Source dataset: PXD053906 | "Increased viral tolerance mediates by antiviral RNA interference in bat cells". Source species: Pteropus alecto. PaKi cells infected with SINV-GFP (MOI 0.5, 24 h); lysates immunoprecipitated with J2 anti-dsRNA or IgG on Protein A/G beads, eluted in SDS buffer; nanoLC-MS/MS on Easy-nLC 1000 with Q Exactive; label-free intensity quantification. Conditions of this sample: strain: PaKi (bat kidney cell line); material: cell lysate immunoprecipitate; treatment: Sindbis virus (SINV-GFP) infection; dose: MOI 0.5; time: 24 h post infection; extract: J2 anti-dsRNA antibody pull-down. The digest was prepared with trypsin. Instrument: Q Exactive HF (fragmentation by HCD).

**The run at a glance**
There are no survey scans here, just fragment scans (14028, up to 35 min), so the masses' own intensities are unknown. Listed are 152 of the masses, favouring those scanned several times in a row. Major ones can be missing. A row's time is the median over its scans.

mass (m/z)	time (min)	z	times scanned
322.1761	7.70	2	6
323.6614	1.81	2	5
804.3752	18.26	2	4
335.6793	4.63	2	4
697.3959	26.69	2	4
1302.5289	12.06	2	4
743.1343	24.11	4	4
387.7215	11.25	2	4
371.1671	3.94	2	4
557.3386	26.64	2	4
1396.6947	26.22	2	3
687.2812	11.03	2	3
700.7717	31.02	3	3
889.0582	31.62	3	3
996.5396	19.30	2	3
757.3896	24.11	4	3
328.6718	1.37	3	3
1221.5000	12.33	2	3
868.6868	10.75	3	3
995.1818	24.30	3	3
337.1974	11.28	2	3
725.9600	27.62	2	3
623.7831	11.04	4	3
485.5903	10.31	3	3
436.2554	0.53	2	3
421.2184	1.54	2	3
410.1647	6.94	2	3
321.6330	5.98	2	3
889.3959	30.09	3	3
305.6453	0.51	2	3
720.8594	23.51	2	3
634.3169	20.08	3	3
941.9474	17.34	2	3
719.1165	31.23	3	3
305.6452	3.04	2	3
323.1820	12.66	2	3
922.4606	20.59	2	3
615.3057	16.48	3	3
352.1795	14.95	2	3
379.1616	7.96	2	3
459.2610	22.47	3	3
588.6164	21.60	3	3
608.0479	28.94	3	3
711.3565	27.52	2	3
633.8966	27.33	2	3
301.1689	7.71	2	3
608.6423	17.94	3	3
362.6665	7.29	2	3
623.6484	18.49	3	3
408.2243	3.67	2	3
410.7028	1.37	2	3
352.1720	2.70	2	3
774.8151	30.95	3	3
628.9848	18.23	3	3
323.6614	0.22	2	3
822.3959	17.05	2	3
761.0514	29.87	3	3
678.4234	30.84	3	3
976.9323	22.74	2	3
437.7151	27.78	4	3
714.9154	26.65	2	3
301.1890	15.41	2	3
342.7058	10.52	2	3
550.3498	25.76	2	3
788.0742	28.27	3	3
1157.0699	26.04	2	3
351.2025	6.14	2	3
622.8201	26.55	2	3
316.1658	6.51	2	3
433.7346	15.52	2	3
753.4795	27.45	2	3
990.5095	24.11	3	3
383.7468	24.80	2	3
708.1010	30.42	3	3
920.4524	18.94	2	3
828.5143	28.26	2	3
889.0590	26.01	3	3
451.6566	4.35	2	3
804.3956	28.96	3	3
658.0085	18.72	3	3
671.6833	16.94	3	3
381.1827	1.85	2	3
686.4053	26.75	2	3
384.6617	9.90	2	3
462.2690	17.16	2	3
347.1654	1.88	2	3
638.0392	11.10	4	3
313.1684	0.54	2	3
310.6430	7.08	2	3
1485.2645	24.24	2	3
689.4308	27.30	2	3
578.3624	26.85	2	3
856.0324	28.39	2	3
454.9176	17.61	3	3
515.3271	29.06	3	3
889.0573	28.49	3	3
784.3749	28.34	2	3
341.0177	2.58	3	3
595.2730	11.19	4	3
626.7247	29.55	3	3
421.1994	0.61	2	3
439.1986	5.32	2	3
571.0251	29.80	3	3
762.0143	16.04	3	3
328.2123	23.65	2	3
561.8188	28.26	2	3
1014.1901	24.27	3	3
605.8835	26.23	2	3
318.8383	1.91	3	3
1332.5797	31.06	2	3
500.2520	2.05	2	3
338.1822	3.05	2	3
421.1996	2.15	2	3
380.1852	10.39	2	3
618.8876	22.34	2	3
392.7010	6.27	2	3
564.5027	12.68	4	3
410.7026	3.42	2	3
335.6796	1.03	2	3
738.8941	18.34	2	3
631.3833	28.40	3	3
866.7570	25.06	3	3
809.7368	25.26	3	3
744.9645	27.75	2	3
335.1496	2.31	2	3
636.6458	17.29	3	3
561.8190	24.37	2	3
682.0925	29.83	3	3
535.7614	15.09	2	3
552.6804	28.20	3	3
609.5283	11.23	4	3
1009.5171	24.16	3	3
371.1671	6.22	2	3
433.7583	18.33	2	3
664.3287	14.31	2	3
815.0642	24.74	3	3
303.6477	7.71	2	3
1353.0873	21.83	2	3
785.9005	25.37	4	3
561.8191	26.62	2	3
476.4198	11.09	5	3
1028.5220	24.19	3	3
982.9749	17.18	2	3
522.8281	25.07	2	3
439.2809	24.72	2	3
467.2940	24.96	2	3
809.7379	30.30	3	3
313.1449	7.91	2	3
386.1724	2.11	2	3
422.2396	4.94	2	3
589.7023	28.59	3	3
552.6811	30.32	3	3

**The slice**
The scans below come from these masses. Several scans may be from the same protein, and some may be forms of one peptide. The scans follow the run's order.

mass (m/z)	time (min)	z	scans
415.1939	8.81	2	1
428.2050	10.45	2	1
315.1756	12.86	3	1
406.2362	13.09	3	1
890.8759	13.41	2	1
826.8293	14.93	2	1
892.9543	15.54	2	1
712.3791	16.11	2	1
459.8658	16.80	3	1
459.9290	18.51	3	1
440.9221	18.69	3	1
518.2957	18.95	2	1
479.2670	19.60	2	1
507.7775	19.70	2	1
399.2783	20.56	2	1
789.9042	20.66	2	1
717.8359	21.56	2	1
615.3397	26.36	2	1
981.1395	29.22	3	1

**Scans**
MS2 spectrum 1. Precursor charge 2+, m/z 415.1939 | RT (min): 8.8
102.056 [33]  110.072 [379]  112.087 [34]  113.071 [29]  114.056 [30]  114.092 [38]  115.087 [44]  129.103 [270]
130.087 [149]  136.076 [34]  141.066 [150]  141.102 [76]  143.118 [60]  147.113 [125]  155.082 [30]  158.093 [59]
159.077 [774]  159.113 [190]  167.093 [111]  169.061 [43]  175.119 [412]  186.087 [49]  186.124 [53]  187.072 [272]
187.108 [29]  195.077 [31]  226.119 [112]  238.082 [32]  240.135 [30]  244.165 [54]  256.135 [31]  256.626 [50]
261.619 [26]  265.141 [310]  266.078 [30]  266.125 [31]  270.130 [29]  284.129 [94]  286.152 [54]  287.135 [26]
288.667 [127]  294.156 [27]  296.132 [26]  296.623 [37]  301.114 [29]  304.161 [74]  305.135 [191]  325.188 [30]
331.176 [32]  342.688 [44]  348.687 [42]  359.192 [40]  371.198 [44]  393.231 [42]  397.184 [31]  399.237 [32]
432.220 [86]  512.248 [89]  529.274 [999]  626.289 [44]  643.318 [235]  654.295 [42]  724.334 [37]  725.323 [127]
Annotated peaks: imm. E = 102.056 | imm. R-NH3 = 112.087 | y1-NH3 = 158.093 | a2 = 159.077 | b2-H2O = 169.061 | y1 = 175.119 | int(AN) = 186.087 | b2 = 187.072 | int(PQ) = 226.119 | y4-H2O++ = 256.135 | y4-NH3++ = 256.626 | y4++ = 265.141 | y2-H2O = 286.152 | y2-NH3 = 287.135 | b3 = 301.114 | y2 = 304.161 | y3 = 432.220 | y4-NH3 = 512.248 | y4 = 529.274 | y5-NH3 = 626.289 | y5 = 643.318
Likeliest peptide: DANPQER
Conf.: high
Source protein: Scinderin (PAL_GLEAN10021783, L5KNQ4)

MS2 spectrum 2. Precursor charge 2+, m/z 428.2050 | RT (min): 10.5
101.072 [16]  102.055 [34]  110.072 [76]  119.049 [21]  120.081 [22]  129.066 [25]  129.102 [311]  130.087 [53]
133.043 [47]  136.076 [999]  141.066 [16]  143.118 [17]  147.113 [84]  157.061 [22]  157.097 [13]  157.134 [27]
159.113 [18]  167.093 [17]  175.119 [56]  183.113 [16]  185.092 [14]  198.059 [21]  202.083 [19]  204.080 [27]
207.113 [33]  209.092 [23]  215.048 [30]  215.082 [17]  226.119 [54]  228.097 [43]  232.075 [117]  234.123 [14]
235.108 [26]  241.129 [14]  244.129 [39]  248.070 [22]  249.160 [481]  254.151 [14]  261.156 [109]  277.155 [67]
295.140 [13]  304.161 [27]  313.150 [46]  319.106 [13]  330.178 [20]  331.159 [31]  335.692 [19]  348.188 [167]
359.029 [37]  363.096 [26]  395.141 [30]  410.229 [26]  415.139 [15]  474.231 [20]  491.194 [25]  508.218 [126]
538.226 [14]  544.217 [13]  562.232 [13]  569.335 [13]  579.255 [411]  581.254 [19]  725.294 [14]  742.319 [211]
Annotated peaks: y1-H2O = 129.102 | y1-NH3 = 130.087 | imm. C(cam) = 133.043 | imm. Y = 136.076 | y1 = 147.113 | int(SN) = 202.083 | int(AC[Carbamidomethyl]-CO) = 204.080 | int(YA-CO) = 207.113 | int(AC[Carbamidomethyl]) = 232.075 | int(YA) = 235.108 | y2-NH3 = 244.129 | int(C[Carbamidomethyl]S) = 248.070 | a2 = 249.160 | y2 = 261.156 | b2 = 277.155 | int(AC[Carbamidomethyl]S) = 319.106 | b3-H2O = 330.178 | y3-NH3 = 331.159 | b3 = 348.188 | int(YAC[Carbamidomethyl]) = 395.141 | y4-NH3 = 491.194 | b4 = 508.218 | y5-NH3 = 562.232 | y5 = 579.255 | y6-NH3 = 725.294 | y6 = 742.319
Likeliest peptide: LYAC[Carbamidomethyl]SNK
Conf.: high
Source protein: Scinderin (PAL_GLEAN10021783, L5KNQ4)

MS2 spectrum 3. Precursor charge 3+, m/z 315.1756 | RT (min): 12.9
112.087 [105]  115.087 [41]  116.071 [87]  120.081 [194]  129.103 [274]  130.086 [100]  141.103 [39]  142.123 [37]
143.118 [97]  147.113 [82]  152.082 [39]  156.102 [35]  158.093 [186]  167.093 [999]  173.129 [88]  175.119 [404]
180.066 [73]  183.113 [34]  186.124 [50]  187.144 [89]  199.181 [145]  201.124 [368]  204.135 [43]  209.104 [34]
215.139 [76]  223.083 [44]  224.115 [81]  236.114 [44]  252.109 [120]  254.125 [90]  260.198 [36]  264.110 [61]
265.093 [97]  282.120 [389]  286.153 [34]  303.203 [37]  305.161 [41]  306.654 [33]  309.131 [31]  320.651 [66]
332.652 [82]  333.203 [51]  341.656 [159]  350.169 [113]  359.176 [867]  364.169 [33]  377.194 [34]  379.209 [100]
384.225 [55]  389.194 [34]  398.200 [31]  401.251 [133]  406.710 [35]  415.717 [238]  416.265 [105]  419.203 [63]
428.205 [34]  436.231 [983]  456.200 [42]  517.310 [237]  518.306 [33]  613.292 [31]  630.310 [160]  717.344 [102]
Annotated peaks: imm. R-NH3 = 112.087 | imm. F = 120.081 | y1-NH3 = 158.093 | int(LS-CO) = 173.129 | y1 = 175.119 | int(LS-H2O) = 183.113 | a2 = 199.181 | int(LS) = 201.124 | int(H[Carbamidomethyl]G-CO) = 224.115 | int(H[Carbamidomethyl]G) = 252.109 | int(SH[Carbamidomethyl]-CO) = 254.125 | int(SH[Carbamidomethyl]-H2O) = 264.110 | int(SH[Carbamidomethyl]) = 282.120 | y2-NH3 = 305.161 | int(H[Carbamidomethyl]GG) = 309.131 | y6-H2O++ = 350.169 | y6++ = 359.176 | y3 = 379.209 | y7-H2O++ = 406.710 | y7++ = 415.717 | y4-NH3 = 419.203 | y4 = 436.231 | int(H[Carbamidomethyl]GGF) = 456.200 | y5 = 630.310 | y6 = 717.344
Likeliest peptide: ILSH[Carbamidomethyl]GGFR
Conf.: medium
Source protein: Interleukin enhancer-binding factor 2 (PAL_GLEAN10005487, L5JU44), if the peptide is right

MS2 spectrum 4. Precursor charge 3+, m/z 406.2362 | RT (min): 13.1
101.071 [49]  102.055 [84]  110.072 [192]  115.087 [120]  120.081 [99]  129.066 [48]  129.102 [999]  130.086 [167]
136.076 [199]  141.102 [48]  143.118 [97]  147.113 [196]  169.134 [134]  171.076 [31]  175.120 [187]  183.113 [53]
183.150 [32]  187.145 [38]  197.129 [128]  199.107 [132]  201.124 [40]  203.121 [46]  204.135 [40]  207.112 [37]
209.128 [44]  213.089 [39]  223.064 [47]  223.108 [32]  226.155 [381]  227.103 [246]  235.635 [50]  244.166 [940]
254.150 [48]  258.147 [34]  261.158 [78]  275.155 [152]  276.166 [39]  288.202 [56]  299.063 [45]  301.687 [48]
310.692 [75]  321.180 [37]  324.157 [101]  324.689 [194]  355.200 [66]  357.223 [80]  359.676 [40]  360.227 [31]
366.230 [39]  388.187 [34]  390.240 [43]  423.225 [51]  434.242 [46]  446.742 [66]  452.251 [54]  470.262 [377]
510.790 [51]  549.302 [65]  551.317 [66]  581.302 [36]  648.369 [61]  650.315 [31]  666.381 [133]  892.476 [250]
Annotated peaks: imm. E = 102.055 | y1-H2O = 129.102 | y1-NH3 = 130.086 | y1 = 147.113 | a2 = 169.134 | b2 = 197.129 | y2-H2O = 226.155 | y4++ = 235.635 | y2 = 244.166 | b5++ = 276.166 | int(PEP) = 324.157 | b6++ = 324.689 | y3-H2O = 355.200 | int(PEPV) = 423.225 | y8++ = 446.742 | y4-H2O = 452.251 | y4 = 470.262 | y9++ = 510.790 | int(PKPEP) = 549.302 | b5 = 551.317 | b6 = 648.369 | y6 = 666.381 | y8 = 892.476
Likeliest peptide: VPKPEPVPEPK
Conf.: high
Source protein: Serine/arginine repetitive matrix protein 1 (PAL_GLEAN10015141, L5JRS8)

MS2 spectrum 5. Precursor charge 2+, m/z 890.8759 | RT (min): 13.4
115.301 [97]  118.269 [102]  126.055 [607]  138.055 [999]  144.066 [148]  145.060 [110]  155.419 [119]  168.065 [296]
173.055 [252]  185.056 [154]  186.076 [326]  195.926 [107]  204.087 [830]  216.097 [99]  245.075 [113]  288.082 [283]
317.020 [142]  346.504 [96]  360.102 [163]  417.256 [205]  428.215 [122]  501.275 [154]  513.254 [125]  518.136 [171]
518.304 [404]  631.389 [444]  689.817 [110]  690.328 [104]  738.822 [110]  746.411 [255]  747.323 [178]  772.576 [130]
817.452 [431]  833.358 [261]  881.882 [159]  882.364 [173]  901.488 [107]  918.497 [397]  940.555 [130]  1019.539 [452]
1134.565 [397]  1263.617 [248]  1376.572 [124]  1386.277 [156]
Annotated peaks: a2 = 145.060 | b2 = 173.055 | int(TN) = 216.097 | int(DE) = 245.075 | b3 = 288.082 | int(DDE) = 360.102 | y3 = 417.256 | y4-NH3 = 501.275 | b5 = 518.136 | y4 = 518.304 | y5 = 631.389 | y12++ = 689.817 | y13-NH3++ = 738.822 | y6 = 746.411 | y7 = 817.452 | y15++ = 833.358 | parent-H2O++ = 881.882 | parent-NH3++ = 882.364 | y8 = 918.497 | y9 = 1019.539 | y10 = 1134.565 | y11 = 1263.617
Likeliest peptide: DGDDDEDTTADITNRK
Conf.: high
Source protein: Scinderin (PAL_GLEAN10021783, L5KNQ4)

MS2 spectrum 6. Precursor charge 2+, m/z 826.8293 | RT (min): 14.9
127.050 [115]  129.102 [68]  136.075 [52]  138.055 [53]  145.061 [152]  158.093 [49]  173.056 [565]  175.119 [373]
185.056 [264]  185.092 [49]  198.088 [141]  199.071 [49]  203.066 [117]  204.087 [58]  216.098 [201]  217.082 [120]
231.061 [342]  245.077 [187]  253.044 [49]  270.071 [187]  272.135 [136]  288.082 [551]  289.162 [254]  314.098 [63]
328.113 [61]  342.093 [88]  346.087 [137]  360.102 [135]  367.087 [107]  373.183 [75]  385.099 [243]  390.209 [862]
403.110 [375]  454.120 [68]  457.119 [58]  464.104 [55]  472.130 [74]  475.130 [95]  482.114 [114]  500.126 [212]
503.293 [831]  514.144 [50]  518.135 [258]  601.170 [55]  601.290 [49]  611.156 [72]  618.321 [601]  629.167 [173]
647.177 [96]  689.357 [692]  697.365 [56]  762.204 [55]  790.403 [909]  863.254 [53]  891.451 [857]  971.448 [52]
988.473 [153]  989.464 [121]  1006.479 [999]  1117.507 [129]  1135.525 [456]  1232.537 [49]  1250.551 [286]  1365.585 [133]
Compared with scan 5, this peptide measures about 128.09 Da lighter. Shared peaks include scan 5's b2, b3 and b5. Shifted by that mass: scan 5's y3 to 289.162 (y2 here), y4 to 390.209 (y3 here), y5 to 503.293 (y4 here), y6 to 618.321 (y5 here), y7 to 689.357 (y6 here).
Annotated peaks: a2 = 145.061 | y1-NH3 = 158.093 | b2 = 173.056 | y1 = 175.119 | int(TN-H2O) = 198.088 | int(DT-H2O) = 199.071 | int(DD-CO) = 203.066 | int(TN) = 216.098 | int(DT) = 217.082 | int(DD) = 231.061 | int(DE) = 245.077 | b3-H2O = 270.071 | y2-NH3 = 272.135 | b3 = 288.082 | y2 = 289.162 | int(DDE-H2O) = 342.093 | int(DDD) = 346.087 | int(DDE) = 360.102 | y3-NH3 = 373.183 | b4-H2O = 385.099 | y3 = 390.209 | b4 = 403.110 | int(DDDE) = 475.130 | b5-H2O = 500.126 | y4 = 503.293 | b5 = 518.135 | y5-NH3 = 601.290 | y5 = 618.321 | b6-H2O = 629.167 | b6 = 647.177 | y6 = 689.357 | b7 = 762.204 | y7 = 790.403 | b8 = 863.254 | y8 = 891.451 | y9-H2O = 988.473 | y9 = 1006.479 | y10-H2O = 1117.507 | y10 = 1135.525 | y11-H2O = 1232.537 | y11 = 1250.551 | y12 = 1365.585
Likeliest peptide: DGDDDEDTTADITNR
Conf.: high
Source protein: Scinderin (PAL_GLEAN10021783, L5KNQ4)

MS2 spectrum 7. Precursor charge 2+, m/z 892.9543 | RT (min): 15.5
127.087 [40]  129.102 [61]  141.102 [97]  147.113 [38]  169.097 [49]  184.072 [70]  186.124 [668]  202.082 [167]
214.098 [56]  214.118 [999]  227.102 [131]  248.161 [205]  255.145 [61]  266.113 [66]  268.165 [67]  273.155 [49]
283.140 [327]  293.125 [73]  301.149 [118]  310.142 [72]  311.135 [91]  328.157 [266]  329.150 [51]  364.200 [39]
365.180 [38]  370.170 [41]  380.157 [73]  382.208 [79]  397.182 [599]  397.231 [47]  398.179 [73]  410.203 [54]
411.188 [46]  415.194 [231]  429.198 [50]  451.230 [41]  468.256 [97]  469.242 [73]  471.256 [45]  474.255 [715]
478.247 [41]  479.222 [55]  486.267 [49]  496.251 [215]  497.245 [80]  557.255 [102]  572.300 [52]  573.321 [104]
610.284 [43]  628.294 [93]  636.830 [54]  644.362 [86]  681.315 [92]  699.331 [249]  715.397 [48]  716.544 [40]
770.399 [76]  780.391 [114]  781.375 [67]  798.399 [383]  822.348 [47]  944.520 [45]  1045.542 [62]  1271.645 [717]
Annotated peaks: y1-H2O = 129.102 | y1 = 147.113 | int(NS-H2O) = 184.072 | a2 = 186.124 | int(NS) = 202.082 | b2 = 214.118 | int(PE) = 227.102 | y2 = 248.161 | int(AVP) = 268.165 | int(VNS-H2O) = 283.140 | int(VNS) = 301.149 | b3-NH3 = 311.135 | b3 = 328.157 | b4-H2O = 397.182 | b4 = 415.194 | int(PETT) = 429.198 | y4 = 474.255 | b5-H2O = 496.251 | int(PETTQ) = 557.255 | y5 = 573.321 | int(PETTQA) = 628.294 | y6 = 644.362 | y7 = 715.397 | y10 = 1045.542 | y12 = 1271.645
Likeliest peptide: NVNSVPETTQAAVPETK
Conf.: high
Source protein: Double-stranded RNA-specific adenosine deaminase (PAL_GLEAN10005451, L5JUV0)

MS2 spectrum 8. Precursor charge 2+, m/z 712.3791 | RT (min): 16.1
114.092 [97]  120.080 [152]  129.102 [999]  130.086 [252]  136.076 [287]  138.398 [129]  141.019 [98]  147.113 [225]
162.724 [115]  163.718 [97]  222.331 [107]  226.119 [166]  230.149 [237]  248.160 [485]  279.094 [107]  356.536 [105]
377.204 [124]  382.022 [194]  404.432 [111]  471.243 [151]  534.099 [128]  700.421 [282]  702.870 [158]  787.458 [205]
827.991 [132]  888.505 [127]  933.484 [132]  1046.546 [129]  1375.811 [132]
Annotated peaks: y1-H2O = 129.102 | y1-NH3 = 130.086 | imm. Y = 136.076 | y1 = 147.113 | b2-H2O = 226.119 | y2-H2O = 230.149 | y2 = 248.160 | y3 = 377.204 | y6 = 700.421 | parent-H2O++ = 702.870 | y7 = 787.458 | y8 = 888.505 | b8 = 933.484 | b9 = 1046.546
Likeliest peptide: KDYQTSPLLETK selected as M+1
Conf.: high
Source protein: Scinderin (PAL_GLEAN10021783, L5KNQ4)

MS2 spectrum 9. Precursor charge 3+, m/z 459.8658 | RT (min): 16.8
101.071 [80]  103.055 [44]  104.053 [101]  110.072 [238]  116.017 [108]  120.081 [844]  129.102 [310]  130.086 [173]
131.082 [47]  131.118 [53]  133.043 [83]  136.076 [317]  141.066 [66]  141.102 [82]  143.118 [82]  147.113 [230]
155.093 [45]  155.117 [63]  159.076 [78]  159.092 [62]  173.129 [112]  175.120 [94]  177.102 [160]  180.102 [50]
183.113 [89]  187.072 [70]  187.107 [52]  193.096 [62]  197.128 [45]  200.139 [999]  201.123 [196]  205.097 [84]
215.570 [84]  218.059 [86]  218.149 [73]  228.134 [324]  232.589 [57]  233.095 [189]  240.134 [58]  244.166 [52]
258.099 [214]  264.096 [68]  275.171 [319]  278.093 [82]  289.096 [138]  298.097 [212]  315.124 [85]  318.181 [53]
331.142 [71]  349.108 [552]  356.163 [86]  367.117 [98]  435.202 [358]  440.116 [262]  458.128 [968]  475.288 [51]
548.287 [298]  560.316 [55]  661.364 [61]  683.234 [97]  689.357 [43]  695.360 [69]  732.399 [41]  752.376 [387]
Annotated peaks: imm. H = 110.072 | imm. F = 120.081 | y1-H2O = 129.102 | y1-NH3 = 130.086 | imm. C(cam) = 133.043 | y1 = 147.113 | int(GF-CO) = 177.102 | y2-H2O = 200.139 | y2-NH3 = 201.123 | int(GF) = 205.097 | int(C[Carbamidomethyl]G) = 218.059 | y2 = 218.149 | y3 = 275.171 | b4++ = 278.093 | int(C[Carbamidomethyl]GA) = 289.096 | b2 = 298.097 | int(GFL) = 318.181 | int(LC[Carbamidomethyl]G) = 331.142 | y4 = 435.202 | b3-H2O = 440.116 | b3 = 458.128 | y5 = 548.287 | b6 = 683.234 | y6 = 695.360 | y7 = 752.376
Likeliest peptide: HC[Carbamidomethyl]C[Carbamidomethyl]PAGFLC[Carbamidomethyl]GAK
Conf.: high
Source protein: Progranulin (PAL_GLEAN10004241, L5KTN6)

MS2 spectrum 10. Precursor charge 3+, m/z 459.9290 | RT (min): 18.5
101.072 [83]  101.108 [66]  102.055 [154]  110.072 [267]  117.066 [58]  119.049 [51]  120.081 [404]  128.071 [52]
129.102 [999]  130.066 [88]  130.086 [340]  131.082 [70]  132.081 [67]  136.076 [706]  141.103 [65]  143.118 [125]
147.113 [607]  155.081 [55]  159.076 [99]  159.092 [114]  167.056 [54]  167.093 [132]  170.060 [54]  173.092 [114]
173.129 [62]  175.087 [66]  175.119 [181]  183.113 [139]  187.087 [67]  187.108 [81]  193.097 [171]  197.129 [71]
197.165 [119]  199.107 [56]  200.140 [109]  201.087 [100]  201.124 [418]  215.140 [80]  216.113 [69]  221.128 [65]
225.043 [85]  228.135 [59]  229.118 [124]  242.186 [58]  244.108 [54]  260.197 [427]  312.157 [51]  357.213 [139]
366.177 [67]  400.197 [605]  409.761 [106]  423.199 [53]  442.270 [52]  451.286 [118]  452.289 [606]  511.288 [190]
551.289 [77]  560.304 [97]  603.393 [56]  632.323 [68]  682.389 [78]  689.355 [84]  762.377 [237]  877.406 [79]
Annotated peaks: a1 = 101.108 | imm. E = 102.055 | imm. H = 110.072 | y1-H2O = 129.102 | y1-NH3 = 130.086 | y1 = 147.113 | b2 = 242.186 | y2 = 260.197 | b3 = 357.213 | int(H[Carbamidomethyl]LD) = 423.199 | y8++ = 511.288 | y5 = 682.389 | int(PELH[Carbamidomethyl]LD) = 762.377
Likeliest peptide: KLDPELH[Carbamidomethyl]LDIK
Conf.: low
Alternatives: KLDPELHLD[Carbamidomethyl]IK - very low
Source protein: Interleukin enhancer-binding factor 2 (PAL_GLEAN10005487, L5JU44), if the peptide is right

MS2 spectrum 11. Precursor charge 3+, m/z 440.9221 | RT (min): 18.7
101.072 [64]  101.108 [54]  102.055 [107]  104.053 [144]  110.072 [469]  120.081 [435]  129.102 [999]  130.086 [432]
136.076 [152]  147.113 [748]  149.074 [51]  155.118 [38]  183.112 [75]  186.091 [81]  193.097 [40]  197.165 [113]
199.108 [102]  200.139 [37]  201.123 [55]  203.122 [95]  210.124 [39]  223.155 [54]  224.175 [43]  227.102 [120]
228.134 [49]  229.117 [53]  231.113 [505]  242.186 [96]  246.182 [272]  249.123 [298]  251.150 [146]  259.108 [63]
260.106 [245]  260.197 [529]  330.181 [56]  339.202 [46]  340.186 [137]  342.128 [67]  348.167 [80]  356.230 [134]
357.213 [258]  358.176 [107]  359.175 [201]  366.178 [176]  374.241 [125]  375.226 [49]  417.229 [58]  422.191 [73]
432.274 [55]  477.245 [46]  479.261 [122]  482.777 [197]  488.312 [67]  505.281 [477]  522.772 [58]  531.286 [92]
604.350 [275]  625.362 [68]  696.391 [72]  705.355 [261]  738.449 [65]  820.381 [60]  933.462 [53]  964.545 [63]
Annotated peaks: a1 = 101.108 | imm. E = 102.055 | imm. H = 110.072 | y1-H2O = 129.102 | y1-NH3 = 130.086 | y1 = 147.113 | b2-H2O = 224.175 | b2 = 242.186 | y2 = 260.197 | b3-H2O = 339.202 | b3-NH3 = 340.186 | int(DPE) = 342.128 | b3 = 357.213 | int(HLD) = 366.178 | y3 = 375.226 | b7++ = 417.229 | int(PELH) = 477.245 | int(LHLD) = 479.261 | y8++ = 482.777 | y4 = 488.312 | b9-NH3++ = 522.772 | b9++ = 531.286 | y5 = 625.362 | b6 = 696.391 | int(PELHLD) = 705.355 | y6 = 738.449 | y8 = 964.545
Likeliest peptide: KLDPELHLDIK
Conf.: high
Source protein: Interleukin enhancer-binding factor 2 (PAL_GLEAN10005487, L5JU44)

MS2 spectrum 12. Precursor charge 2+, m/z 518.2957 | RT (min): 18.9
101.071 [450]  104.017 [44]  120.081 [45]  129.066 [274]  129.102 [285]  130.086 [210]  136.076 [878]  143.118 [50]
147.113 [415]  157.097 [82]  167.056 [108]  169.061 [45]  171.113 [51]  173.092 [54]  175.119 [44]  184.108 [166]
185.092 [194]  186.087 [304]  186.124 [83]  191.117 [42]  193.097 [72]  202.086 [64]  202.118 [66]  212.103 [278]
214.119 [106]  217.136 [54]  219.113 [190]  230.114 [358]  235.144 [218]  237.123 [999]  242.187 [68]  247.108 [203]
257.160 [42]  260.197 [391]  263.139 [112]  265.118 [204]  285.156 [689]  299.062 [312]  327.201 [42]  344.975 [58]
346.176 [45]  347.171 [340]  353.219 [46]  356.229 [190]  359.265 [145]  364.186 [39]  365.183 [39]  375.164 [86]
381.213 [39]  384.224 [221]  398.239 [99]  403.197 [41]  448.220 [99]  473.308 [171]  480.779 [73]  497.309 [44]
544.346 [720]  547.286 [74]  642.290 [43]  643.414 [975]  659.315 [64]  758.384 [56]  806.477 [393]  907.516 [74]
Annotated peaks: a2 = 101.071 | b2 = 129.066 | y1-H2O = 129.102 | y1-NH3 = 130.086 | imm. Y = 136.076 | int(VA-CO) = 143.118 | y1 = 147.113 | int(VA) = 171.113 | int(AT) = 173.092 | int(AN) = 186.087 | int(NV-CO) = 186.124 | a3 = 202.118 | b3-H2O = 212.103 | int(NV) = 214.119 | b3 = 230.114 | int(YV-CO) = 235.144 | int(TY-CO) = 237.123 | y2-H2O = 242.187 | int(TY-H2O) = 247.108 | y2 = 260.197 | int(YV) = 263.139 | int(TY) = 265.118 | int(VAN) = 285.156 | int(NVL) = 327.201 | int(TYV-H2O) = 346.176 | y3 = 359.265 | int(TYV) = 364.186 | b4-H2O = 375.164 | int(VANV) = 384.224 | int(ANVL) = 398.239 | int(YVAN) = 448.220 | y4 = 473.308 | y9-H2O++ = 480.779 | y5 = 544.346 | y6 = 643.414 | b7-H2O = 659.315 | b8-H2O = 758.384 | y7 = 806.477
Likeliest peptide: GATYVANVLK
Conf.: high
Source protein: Scinderin (PAL_GLEAN10021783, L5KNQ4)

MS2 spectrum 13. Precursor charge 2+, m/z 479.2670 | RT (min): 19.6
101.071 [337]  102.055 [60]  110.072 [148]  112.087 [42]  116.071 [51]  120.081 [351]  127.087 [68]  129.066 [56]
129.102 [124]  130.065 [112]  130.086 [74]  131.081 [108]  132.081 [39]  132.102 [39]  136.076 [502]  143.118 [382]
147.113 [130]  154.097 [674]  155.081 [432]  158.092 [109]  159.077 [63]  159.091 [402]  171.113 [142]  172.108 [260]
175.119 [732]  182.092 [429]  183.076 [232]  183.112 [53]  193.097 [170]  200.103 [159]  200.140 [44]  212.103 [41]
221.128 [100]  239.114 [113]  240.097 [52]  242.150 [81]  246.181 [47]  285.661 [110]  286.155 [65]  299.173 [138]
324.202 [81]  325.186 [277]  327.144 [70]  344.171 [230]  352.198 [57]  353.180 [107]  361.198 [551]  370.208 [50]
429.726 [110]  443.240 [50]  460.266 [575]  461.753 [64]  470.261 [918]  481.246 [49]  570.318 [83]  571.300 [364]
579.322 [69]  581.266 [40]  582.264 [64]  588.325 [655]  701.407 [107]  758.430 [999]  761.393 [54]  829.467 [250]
Annotated peaks: a1 = 101.071 | imm. R-NH3 = 112.087 | int(AG) = 129.066 | int(GL-CO) = 143.118 | y1-NH3 = 158.092 | imm. W = 159.091 | int(GL) = 171.113 | a2 = 172.108 | y1 = 175.119 | b2-H2O = 182.092 | b2-NH3 = 183.076 | b2 = 200.103 | b3-H2O = 239.114 | b3-NH3 = 240.097 | int(LQ) = 242.150 | y4-NH3++ = 286.155 | int(GLQ) = 299.173 | y2-NH3 = 344.171 | b4-H2O = 352.198 | b4-NH3 = 353.180 | y2 = 361.198 | b4 = 370.208 | y3-NH3 = 443.240 | y3 = 460.266 | parent-H2O++ = 470.261 | y4-H2O = 570.318 | y4-NH3 = 571.300 | b6-H2O = 579.322 | y4 = 588.325 | y5 = 701.407 | y6 = 758.430 | y7 = 829.467
Likeliest peptide: QAGLQVWR
Conf.: high
Source protein: Scinderin (PAL_GLEAN10021783, L5KNQ4)

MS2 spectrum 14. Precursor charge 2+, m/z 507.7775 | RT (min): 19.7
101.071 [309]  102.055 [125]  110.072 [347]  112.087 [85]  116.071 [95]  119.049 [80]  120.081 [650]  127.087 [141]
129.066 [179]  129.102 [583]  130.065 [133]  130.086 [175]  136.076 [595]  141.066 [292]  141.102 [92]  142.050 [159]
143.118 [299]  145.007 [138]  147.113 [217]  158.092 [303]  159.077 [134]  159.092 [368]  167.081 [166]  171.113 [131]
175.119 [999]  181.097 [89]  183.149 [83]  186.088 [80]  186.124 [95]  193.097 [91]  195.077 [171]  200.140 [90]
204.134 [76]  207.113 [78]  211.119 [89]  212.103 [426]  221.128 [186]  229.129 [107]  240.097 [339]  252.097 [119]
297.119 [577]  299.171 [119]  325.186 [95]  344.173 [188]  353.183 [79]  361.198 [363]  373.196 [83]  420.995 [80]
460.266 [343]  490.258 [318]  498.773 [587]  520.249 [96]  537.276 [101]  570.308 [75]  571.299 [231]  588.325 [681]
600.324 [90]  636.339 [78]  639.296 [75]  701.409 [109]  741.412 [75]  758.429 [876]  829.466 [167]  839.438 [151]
Against scan 13, this peptide measures about 57.02 Da heavier. Recurring here: scan 13's y1, y2, y3, y4, y5, y6 and y7.
Annotated peaks: imm. Q = 101.071 | imm. R-NH3 = 112.087 | int(AG) = 129.066 | int(GL-CO) = 143.118 | a1 = 158.092 | imm. W = 159.092 | int(GL) = 171.113 | y1 = 175.119 | b1 = 186.088 | a2 = 229.129 | b2-NH3 = 240.097 | b3-NH3 = 297.119 | int(GLQ) = 299.171 | y2-NH3 = 344.173 | y2 = 361.198 | y3 = 460.266 | parent-H2O++ = 498.773 | b5-H2O = 537.276 | y4-NH3 = 571.299 | y4 = 588.325 | y5 = 701.409 | y6 = 758.429 | y7 = 829.466
Likeliest peptide: [Carbamidomethyl]-QAGLQVWR
Conf.: medium
Source protein: Scinderin (PAL_GLEAN10021783, L5KNQ4), if the peptide is right

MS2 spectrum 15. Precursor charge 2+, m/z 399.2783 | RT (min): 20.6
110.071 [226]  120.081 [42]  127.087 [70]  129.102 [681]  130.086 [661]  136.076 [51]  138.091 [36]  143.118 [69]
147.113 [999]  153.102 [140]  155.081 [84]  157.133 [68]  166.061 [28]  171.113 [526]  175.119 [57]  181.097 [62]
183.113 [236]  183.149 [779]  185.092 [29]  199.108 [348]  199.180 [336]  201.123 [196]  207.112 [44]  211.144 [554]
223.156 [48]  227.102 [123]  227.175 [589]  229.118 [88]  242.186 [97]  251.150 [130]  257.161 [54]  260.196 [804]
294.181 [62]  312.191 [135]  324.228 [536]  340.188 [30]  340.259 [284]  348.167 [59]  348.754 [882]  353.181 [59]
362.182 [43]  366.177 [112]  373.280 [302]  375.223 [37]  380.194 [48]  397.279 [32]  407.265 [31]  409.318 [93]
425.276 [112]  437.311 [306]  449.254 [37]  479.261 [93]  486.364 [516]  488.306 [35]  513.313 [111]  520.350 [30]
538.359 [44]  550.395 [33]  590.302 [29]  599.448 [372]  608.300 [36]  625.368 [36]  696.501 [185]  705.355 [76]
Annotated peaks: y1-H2O = 129.102 | y1-NH3 = 130.086 | y1 = 147.113 | a2 = 171.113 | b2-H2O = 181.097 | int(PI-CO) = 183.149 | b2 = 199.108 | int(II-CO) = 199.180 | int(PI) = 211.144 | int(II) = 227.175 | y2-H2O = 242.186 | y2 = 260.196 | b3-H2O = 294.181 | b3 = 312.191 | int(PII) = 324.228 | int(III) = 340.259 | y6++ = 348.754 | y3 = 373.280 | a4 = 397.279 | b4-H2O = 407.265 | b4 = 425.276 | int(PIII) = 437.311 | y4 = 486.364 | b5-H2O = 520.350 | b5 = 538.359 | int(PIIII) = 550.395 | y5 = 599.448 | y6 = 696.501
Likeliest peptide: TPIIIIK
Conf.: fairly high
Source protein: Scinderin (PAL_GLEAN10021783, L5KNQ4)

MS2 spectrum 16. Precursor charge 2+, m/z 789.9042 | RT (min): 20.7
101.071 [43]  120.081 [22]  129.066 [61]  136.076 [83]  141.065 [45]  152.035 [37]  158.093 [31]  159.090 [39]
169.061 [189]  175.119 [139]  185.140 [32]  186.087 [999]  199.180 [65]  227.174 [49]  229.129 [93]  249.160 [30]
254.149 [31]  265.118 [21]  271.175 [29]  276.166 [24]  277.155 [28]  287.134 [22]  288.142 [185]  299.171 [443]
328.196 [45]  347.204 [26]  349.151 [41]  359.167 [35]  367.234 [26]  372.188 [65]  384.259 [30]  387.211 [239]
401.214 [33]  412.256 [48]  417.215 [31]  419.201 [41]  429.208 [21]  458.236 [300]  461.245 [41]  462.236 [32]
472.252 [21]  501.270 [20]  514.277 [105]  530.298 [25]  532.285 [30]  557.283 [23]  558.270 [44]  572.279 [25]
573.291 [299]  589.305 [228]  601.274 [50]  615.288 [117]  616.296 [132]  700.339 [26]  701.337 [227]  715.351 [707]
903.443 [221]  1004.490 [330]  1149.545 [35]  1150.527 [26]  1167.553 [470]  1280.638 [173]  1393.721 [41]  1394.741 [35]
Annotated peaks: imm. Q = 101.071 | int(GA) = 129.066 | imm. Y = 136.076 | a2 = 158.093 | imm. W = 159.090 | b2-NH3 = 169.061 | y1 = 175.119 | b2 = 186.087 | int(II-CO) = 199.180 | int(II) = 227.174 | int(IY-CO) = 249.160 | int(YT) = 265.118 | a3 = 271.175 | y2 = 276.166 | int(IY) = 277.155 | int(NAT) = 287.134 | b3 = 299.171 | y3 = 347.204 | a4 = 384.259 | b4 = 412.256 | y4 = 461.245 | y5-H2O = 514.277 | y5 = 532.285 | y6-NH3 = 572.279 | y6 = 589.305 | y7-NH3 = 700.339 | y8 = 903.443 | y9 = 1004.490 | y10-H2O = 1149.545 | y10-NH3 = 1150.527 | y10 = 1167.553 | y11 = 1280.638 | y12 = 1393.721
Likeliest peptide: GQIIYTWQGANATR
Conf.: high
Source protein: Scinderin (PAL_GLEAN10021783, L5KNQ4)

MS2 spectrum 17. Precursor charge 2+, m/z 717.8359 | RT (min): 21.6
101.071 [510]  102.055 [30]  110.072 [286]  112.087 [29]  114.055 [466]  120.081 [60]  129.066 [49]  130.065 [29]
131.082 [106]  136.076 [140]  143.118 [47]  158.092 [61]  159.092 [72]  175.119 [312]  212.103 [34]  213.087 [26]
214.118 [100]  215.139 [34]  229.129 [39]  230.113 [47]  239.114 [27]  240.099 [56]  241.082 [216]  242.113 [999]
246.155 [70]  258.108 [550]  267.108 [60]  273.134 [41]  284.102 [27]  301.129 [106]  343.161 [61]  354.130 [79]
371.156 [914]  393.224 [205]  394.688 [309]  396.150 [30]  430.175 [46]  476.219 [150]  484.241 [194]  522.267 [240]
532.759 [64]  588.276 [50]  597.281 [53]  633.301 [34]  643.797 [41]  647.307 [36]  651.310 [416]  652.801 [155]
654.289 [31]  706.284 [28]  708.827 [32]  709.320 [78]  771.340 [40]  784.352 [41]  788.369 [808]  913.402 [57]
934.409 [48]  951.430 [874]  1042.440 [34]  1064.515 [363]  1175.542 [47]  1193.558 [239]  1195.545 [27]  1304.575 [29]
Annotated peaks: imm. Q = 101.071 | imm. E = 102.055 | imm. H = 110.072 | imm. R-NH3 = 112.087 | b1 = 114.055 | imm. F = 120.081 | imm. Y = 136.076 | y1-NH3 = 158.092 | y1 = 175.119 | a2 = 214.118 | y2-NH3 = 229.129 | int(QE-CO) = 230.113 | int(HE-CO) = 239.114 | int(QE-H2O) = 240.099 | b2 = 242.113 | y2 = 246.155 | int(QE) = 258.108 | int(HE) = 267.108 | int(YH-CO) = 273.134 | int(YH) = 301.129 | a3 = 343.161 | b3-NH3 = 354.130 | b3 = 371.156 | y3 = 393.224 | y6++ = 394.688 | int(HEE) = 396.150 | int(YHE) = 430.175 | y7++ = 476.219 | b4 = 484.241 | y4 = 522.267 | y8++ = 532.759 | y9-H2O++ = 588.276 | y9++ = 597.281 | y5-H2O = 633.301 | b5 = 647.307 | y5 = 651.310 | y10-NH3++ = 652.801 | parent-H2O++ = 708.827 | parent-NH3++ = 709.320 | y6-NH3 = 771.340 | y6 = 788.369 | b7 = 913.402 | y7-NH3 = 934.409 | y7 = 951.430 | b8 = 1042.440 | y8 = 1064.515 | y9-H2O = 1175.542 | y9 = 1193.558
Likeliest peptide: [Acetyl]-AQELYHEEFAR
Conf.: high
Source protein: Scinderin (PAL_GLEAN10021783, L5KNQ4)

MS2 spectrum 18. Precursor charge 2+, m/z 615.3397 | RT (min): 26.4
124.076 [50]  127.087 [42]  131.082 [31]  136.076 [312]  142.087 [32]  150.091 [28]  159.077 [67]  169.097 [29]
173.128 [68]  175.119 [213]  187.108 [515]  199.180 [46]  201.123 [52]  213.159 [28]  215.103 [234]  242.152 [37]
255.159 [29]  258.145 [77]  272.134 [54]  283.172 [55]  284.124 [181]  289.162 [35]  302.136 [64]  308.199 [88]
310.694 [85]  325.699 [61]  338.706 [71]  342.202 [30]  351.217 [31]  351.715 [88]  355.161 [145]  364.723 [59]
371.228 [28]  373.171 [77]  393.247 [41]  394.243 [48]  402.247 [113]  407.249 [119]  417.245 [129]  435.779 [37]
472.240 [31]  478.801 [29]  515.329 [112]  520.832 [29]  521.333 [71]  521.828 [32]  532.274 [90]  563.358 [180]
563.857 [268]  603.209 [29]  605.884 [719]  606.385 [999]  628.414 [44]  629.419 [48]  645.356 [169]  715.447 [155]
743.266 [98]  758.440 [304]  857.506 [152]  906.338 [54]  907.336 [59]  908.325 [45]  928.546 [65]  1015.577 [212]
Annotated peaks: y1 = 175.119 | a2 = 187.108 | b2 = 215.103 | int(VSA) = 258.145 | b3-H2O = 284.124 | b3 = 302.136 | int(LID) = 342.202 | b4-H2O = 355.161 | int(SAVL) = 371.228 | b4 = 373.171 | y3 = 417.245 | b5 = 472.240 | y4 = 532.274 | y5 = 645.356 | y6 = 758.440 | y7 = 857.506 | y8 = 928.546 | y9 = 1015.577
Likeliest peptide: DVSAVLIDLER
Conf.: high
Source protein: Double-stranded RNA-specific adenosine deaminase (PAL_GLEAN10005451, L5JUV0)

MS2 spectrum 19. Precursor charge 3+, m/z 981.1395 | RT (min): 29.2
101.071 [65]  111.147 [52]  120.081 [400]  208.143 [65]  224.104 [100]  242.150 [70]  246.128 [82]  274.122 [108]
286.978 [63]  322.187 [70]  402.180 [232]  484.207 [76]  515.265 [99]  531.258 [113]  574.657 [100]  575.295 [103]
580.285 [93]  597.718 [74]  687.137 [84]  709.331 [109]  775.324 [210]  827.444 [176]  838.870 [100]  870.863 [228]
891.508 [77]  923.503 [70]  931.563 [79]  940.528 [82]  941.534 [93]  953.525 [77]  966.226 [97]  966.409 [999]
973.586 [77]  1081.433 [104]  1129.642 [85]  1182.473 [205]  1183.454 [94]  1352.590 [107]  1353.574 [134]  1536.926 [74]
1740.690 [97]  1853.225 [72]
Annotated peaks: imm. Q = 101.071 | imm. F = 120.081 | int(LQ) = 242.150 | a2 = 246.128 | b2 = 274.122 | y2 = 322.187 | b3 = 402.180 | b4 = 515.265 | y5 = 580.285 | y6 = 709.331 | b8 = 827.444 | y16-CH4SO++ = 838.870 | y16++ = 870.863 | b9-NH3 = 923.503 | b9 = 940.528 | b9 isotope = 941.534 | y8 = 966.409 | y9 = 1081.433 | y10 = 1182.473 | y12 = 1352.590
Likeliest peptide: C[Carbamidomethyl]LQILAAGLFLPGSM[Oxidation]GITDPC[Carbamidomethyl]ESGNFR selected as M+1
Conf.: medium
Alternatives: C[Carbamidomethyl]LQILAAGLFLP[Oxidation]GSMGITDPC[Carbamidomethyl]ESGNFR selected as M+1 - very low
Source protein: Interleukin enhancer-binding factor 2 (PAL_GLEAN10005487, L5JU44)

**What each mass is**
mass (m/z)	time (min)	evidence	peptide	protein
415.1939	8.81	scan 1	DANPQER	Scinderin (L5KNQ4)
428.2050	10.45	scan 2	LYAC[Carbamidomethyl]SNK	Scinderin (L5KNQ4)
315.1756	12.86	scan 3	ILSH[Carbamidomethyl]GGFR (uncertain)	Interleukin enhancer-binding factor 2 (L5JU44), if the peptide is right
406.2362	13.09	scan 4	VPKPEPVPEPK	Serine/arginine repetitive matrix protein 1 (L5JRS8)
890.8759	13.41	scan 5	DGDDDEDTTADITNRK	Scinderin (L5KNQ4)
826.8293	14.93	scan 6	DGDDDEDTTADITNR	Scinderin (L5KNQ4)
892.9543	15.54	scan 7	NVNSVPETTQAAVPETK	Double-stranded RNA-specific adenosine deaminase (L5JUV0)
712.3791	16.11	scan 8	KDYQTSPLLETK selected as M+1	Scinderin (L5KNQ4)
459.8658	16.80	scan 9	HC[Carbamidomethyl]C[Carbamidomethyl]PAGFLC[Carbamidomethyl]GAK	Progranulin (L5KTN6)
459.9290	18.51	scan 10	KLDPELH[Carbamidomethyl]LDIK (uncertain)	Interleukin enhancer-binding factor 2 (L5JU44), if the peptide is right
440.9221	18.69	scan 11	KLDPELHLDIK	Interleukin enhancer-binding factor 2 (L5JU44)
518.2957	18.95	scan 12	GATYVANVLK	Scinderin (L5KNQ4)
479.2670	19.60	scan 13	QAGLQVWR	Scinderin (L5KNQ4)
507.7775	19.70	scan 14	[Carbamidomethyl]-QAGLQVWR (uncertain)	Scinderin (L5KNQ4), if the peptide is right
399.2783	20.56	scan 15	TPIIIIK	Scinderin (L5KNQ4)
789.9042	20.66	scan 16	GQIIYTWQGANATR	Scinderin (L5KNQ4)
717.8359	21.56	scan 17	[Acetyl]-AQELYHEEFAR	Scinderin (L5KNQ4)
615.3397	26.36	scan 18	DVSAVLIDLER	Double-stranded RNA-specific adenosine deaminase (L5JUV0)
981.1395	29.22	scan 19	C[Carbamidomethyl]LQILAAGLFLPGSM[Oxidation]GITDPC[Carbamidomethyl]ESGNFR selected as M+1 (site uncertain)	Interleukin enhancer-binding factor 2 (L5JU44)

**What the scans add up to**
- Scans 1, 2, 5, 6, 8, 12, 13, 15, 16 and 17: 10 peptides of Scinderin (PAL_GLEAN10021783, L5KNQ4). These scans cover residues 2-12, 16-23, 232-247, 300-306, 434-447, 565-574, 597-608, 616-622 and 689-695 of its 715 residues. Scan 14 may belong here too.
- Scans 7 and 18: 2 peptides of Double-stranded RNA-specific adenosine deaminase (PAL_GLEAN10005451, L5JUV0). These scans cover residues 169-179 and 208-224 of its 1039 residues.
- Scans 11 and 19: 2 peptides of Interleukin enhancer-binding factor 2 (PAL_GLEAN10005487, L5JU44). These scans cover residues 221-231 and 306-332 of its 425 residues. Scans 3 and 10 may belong here too.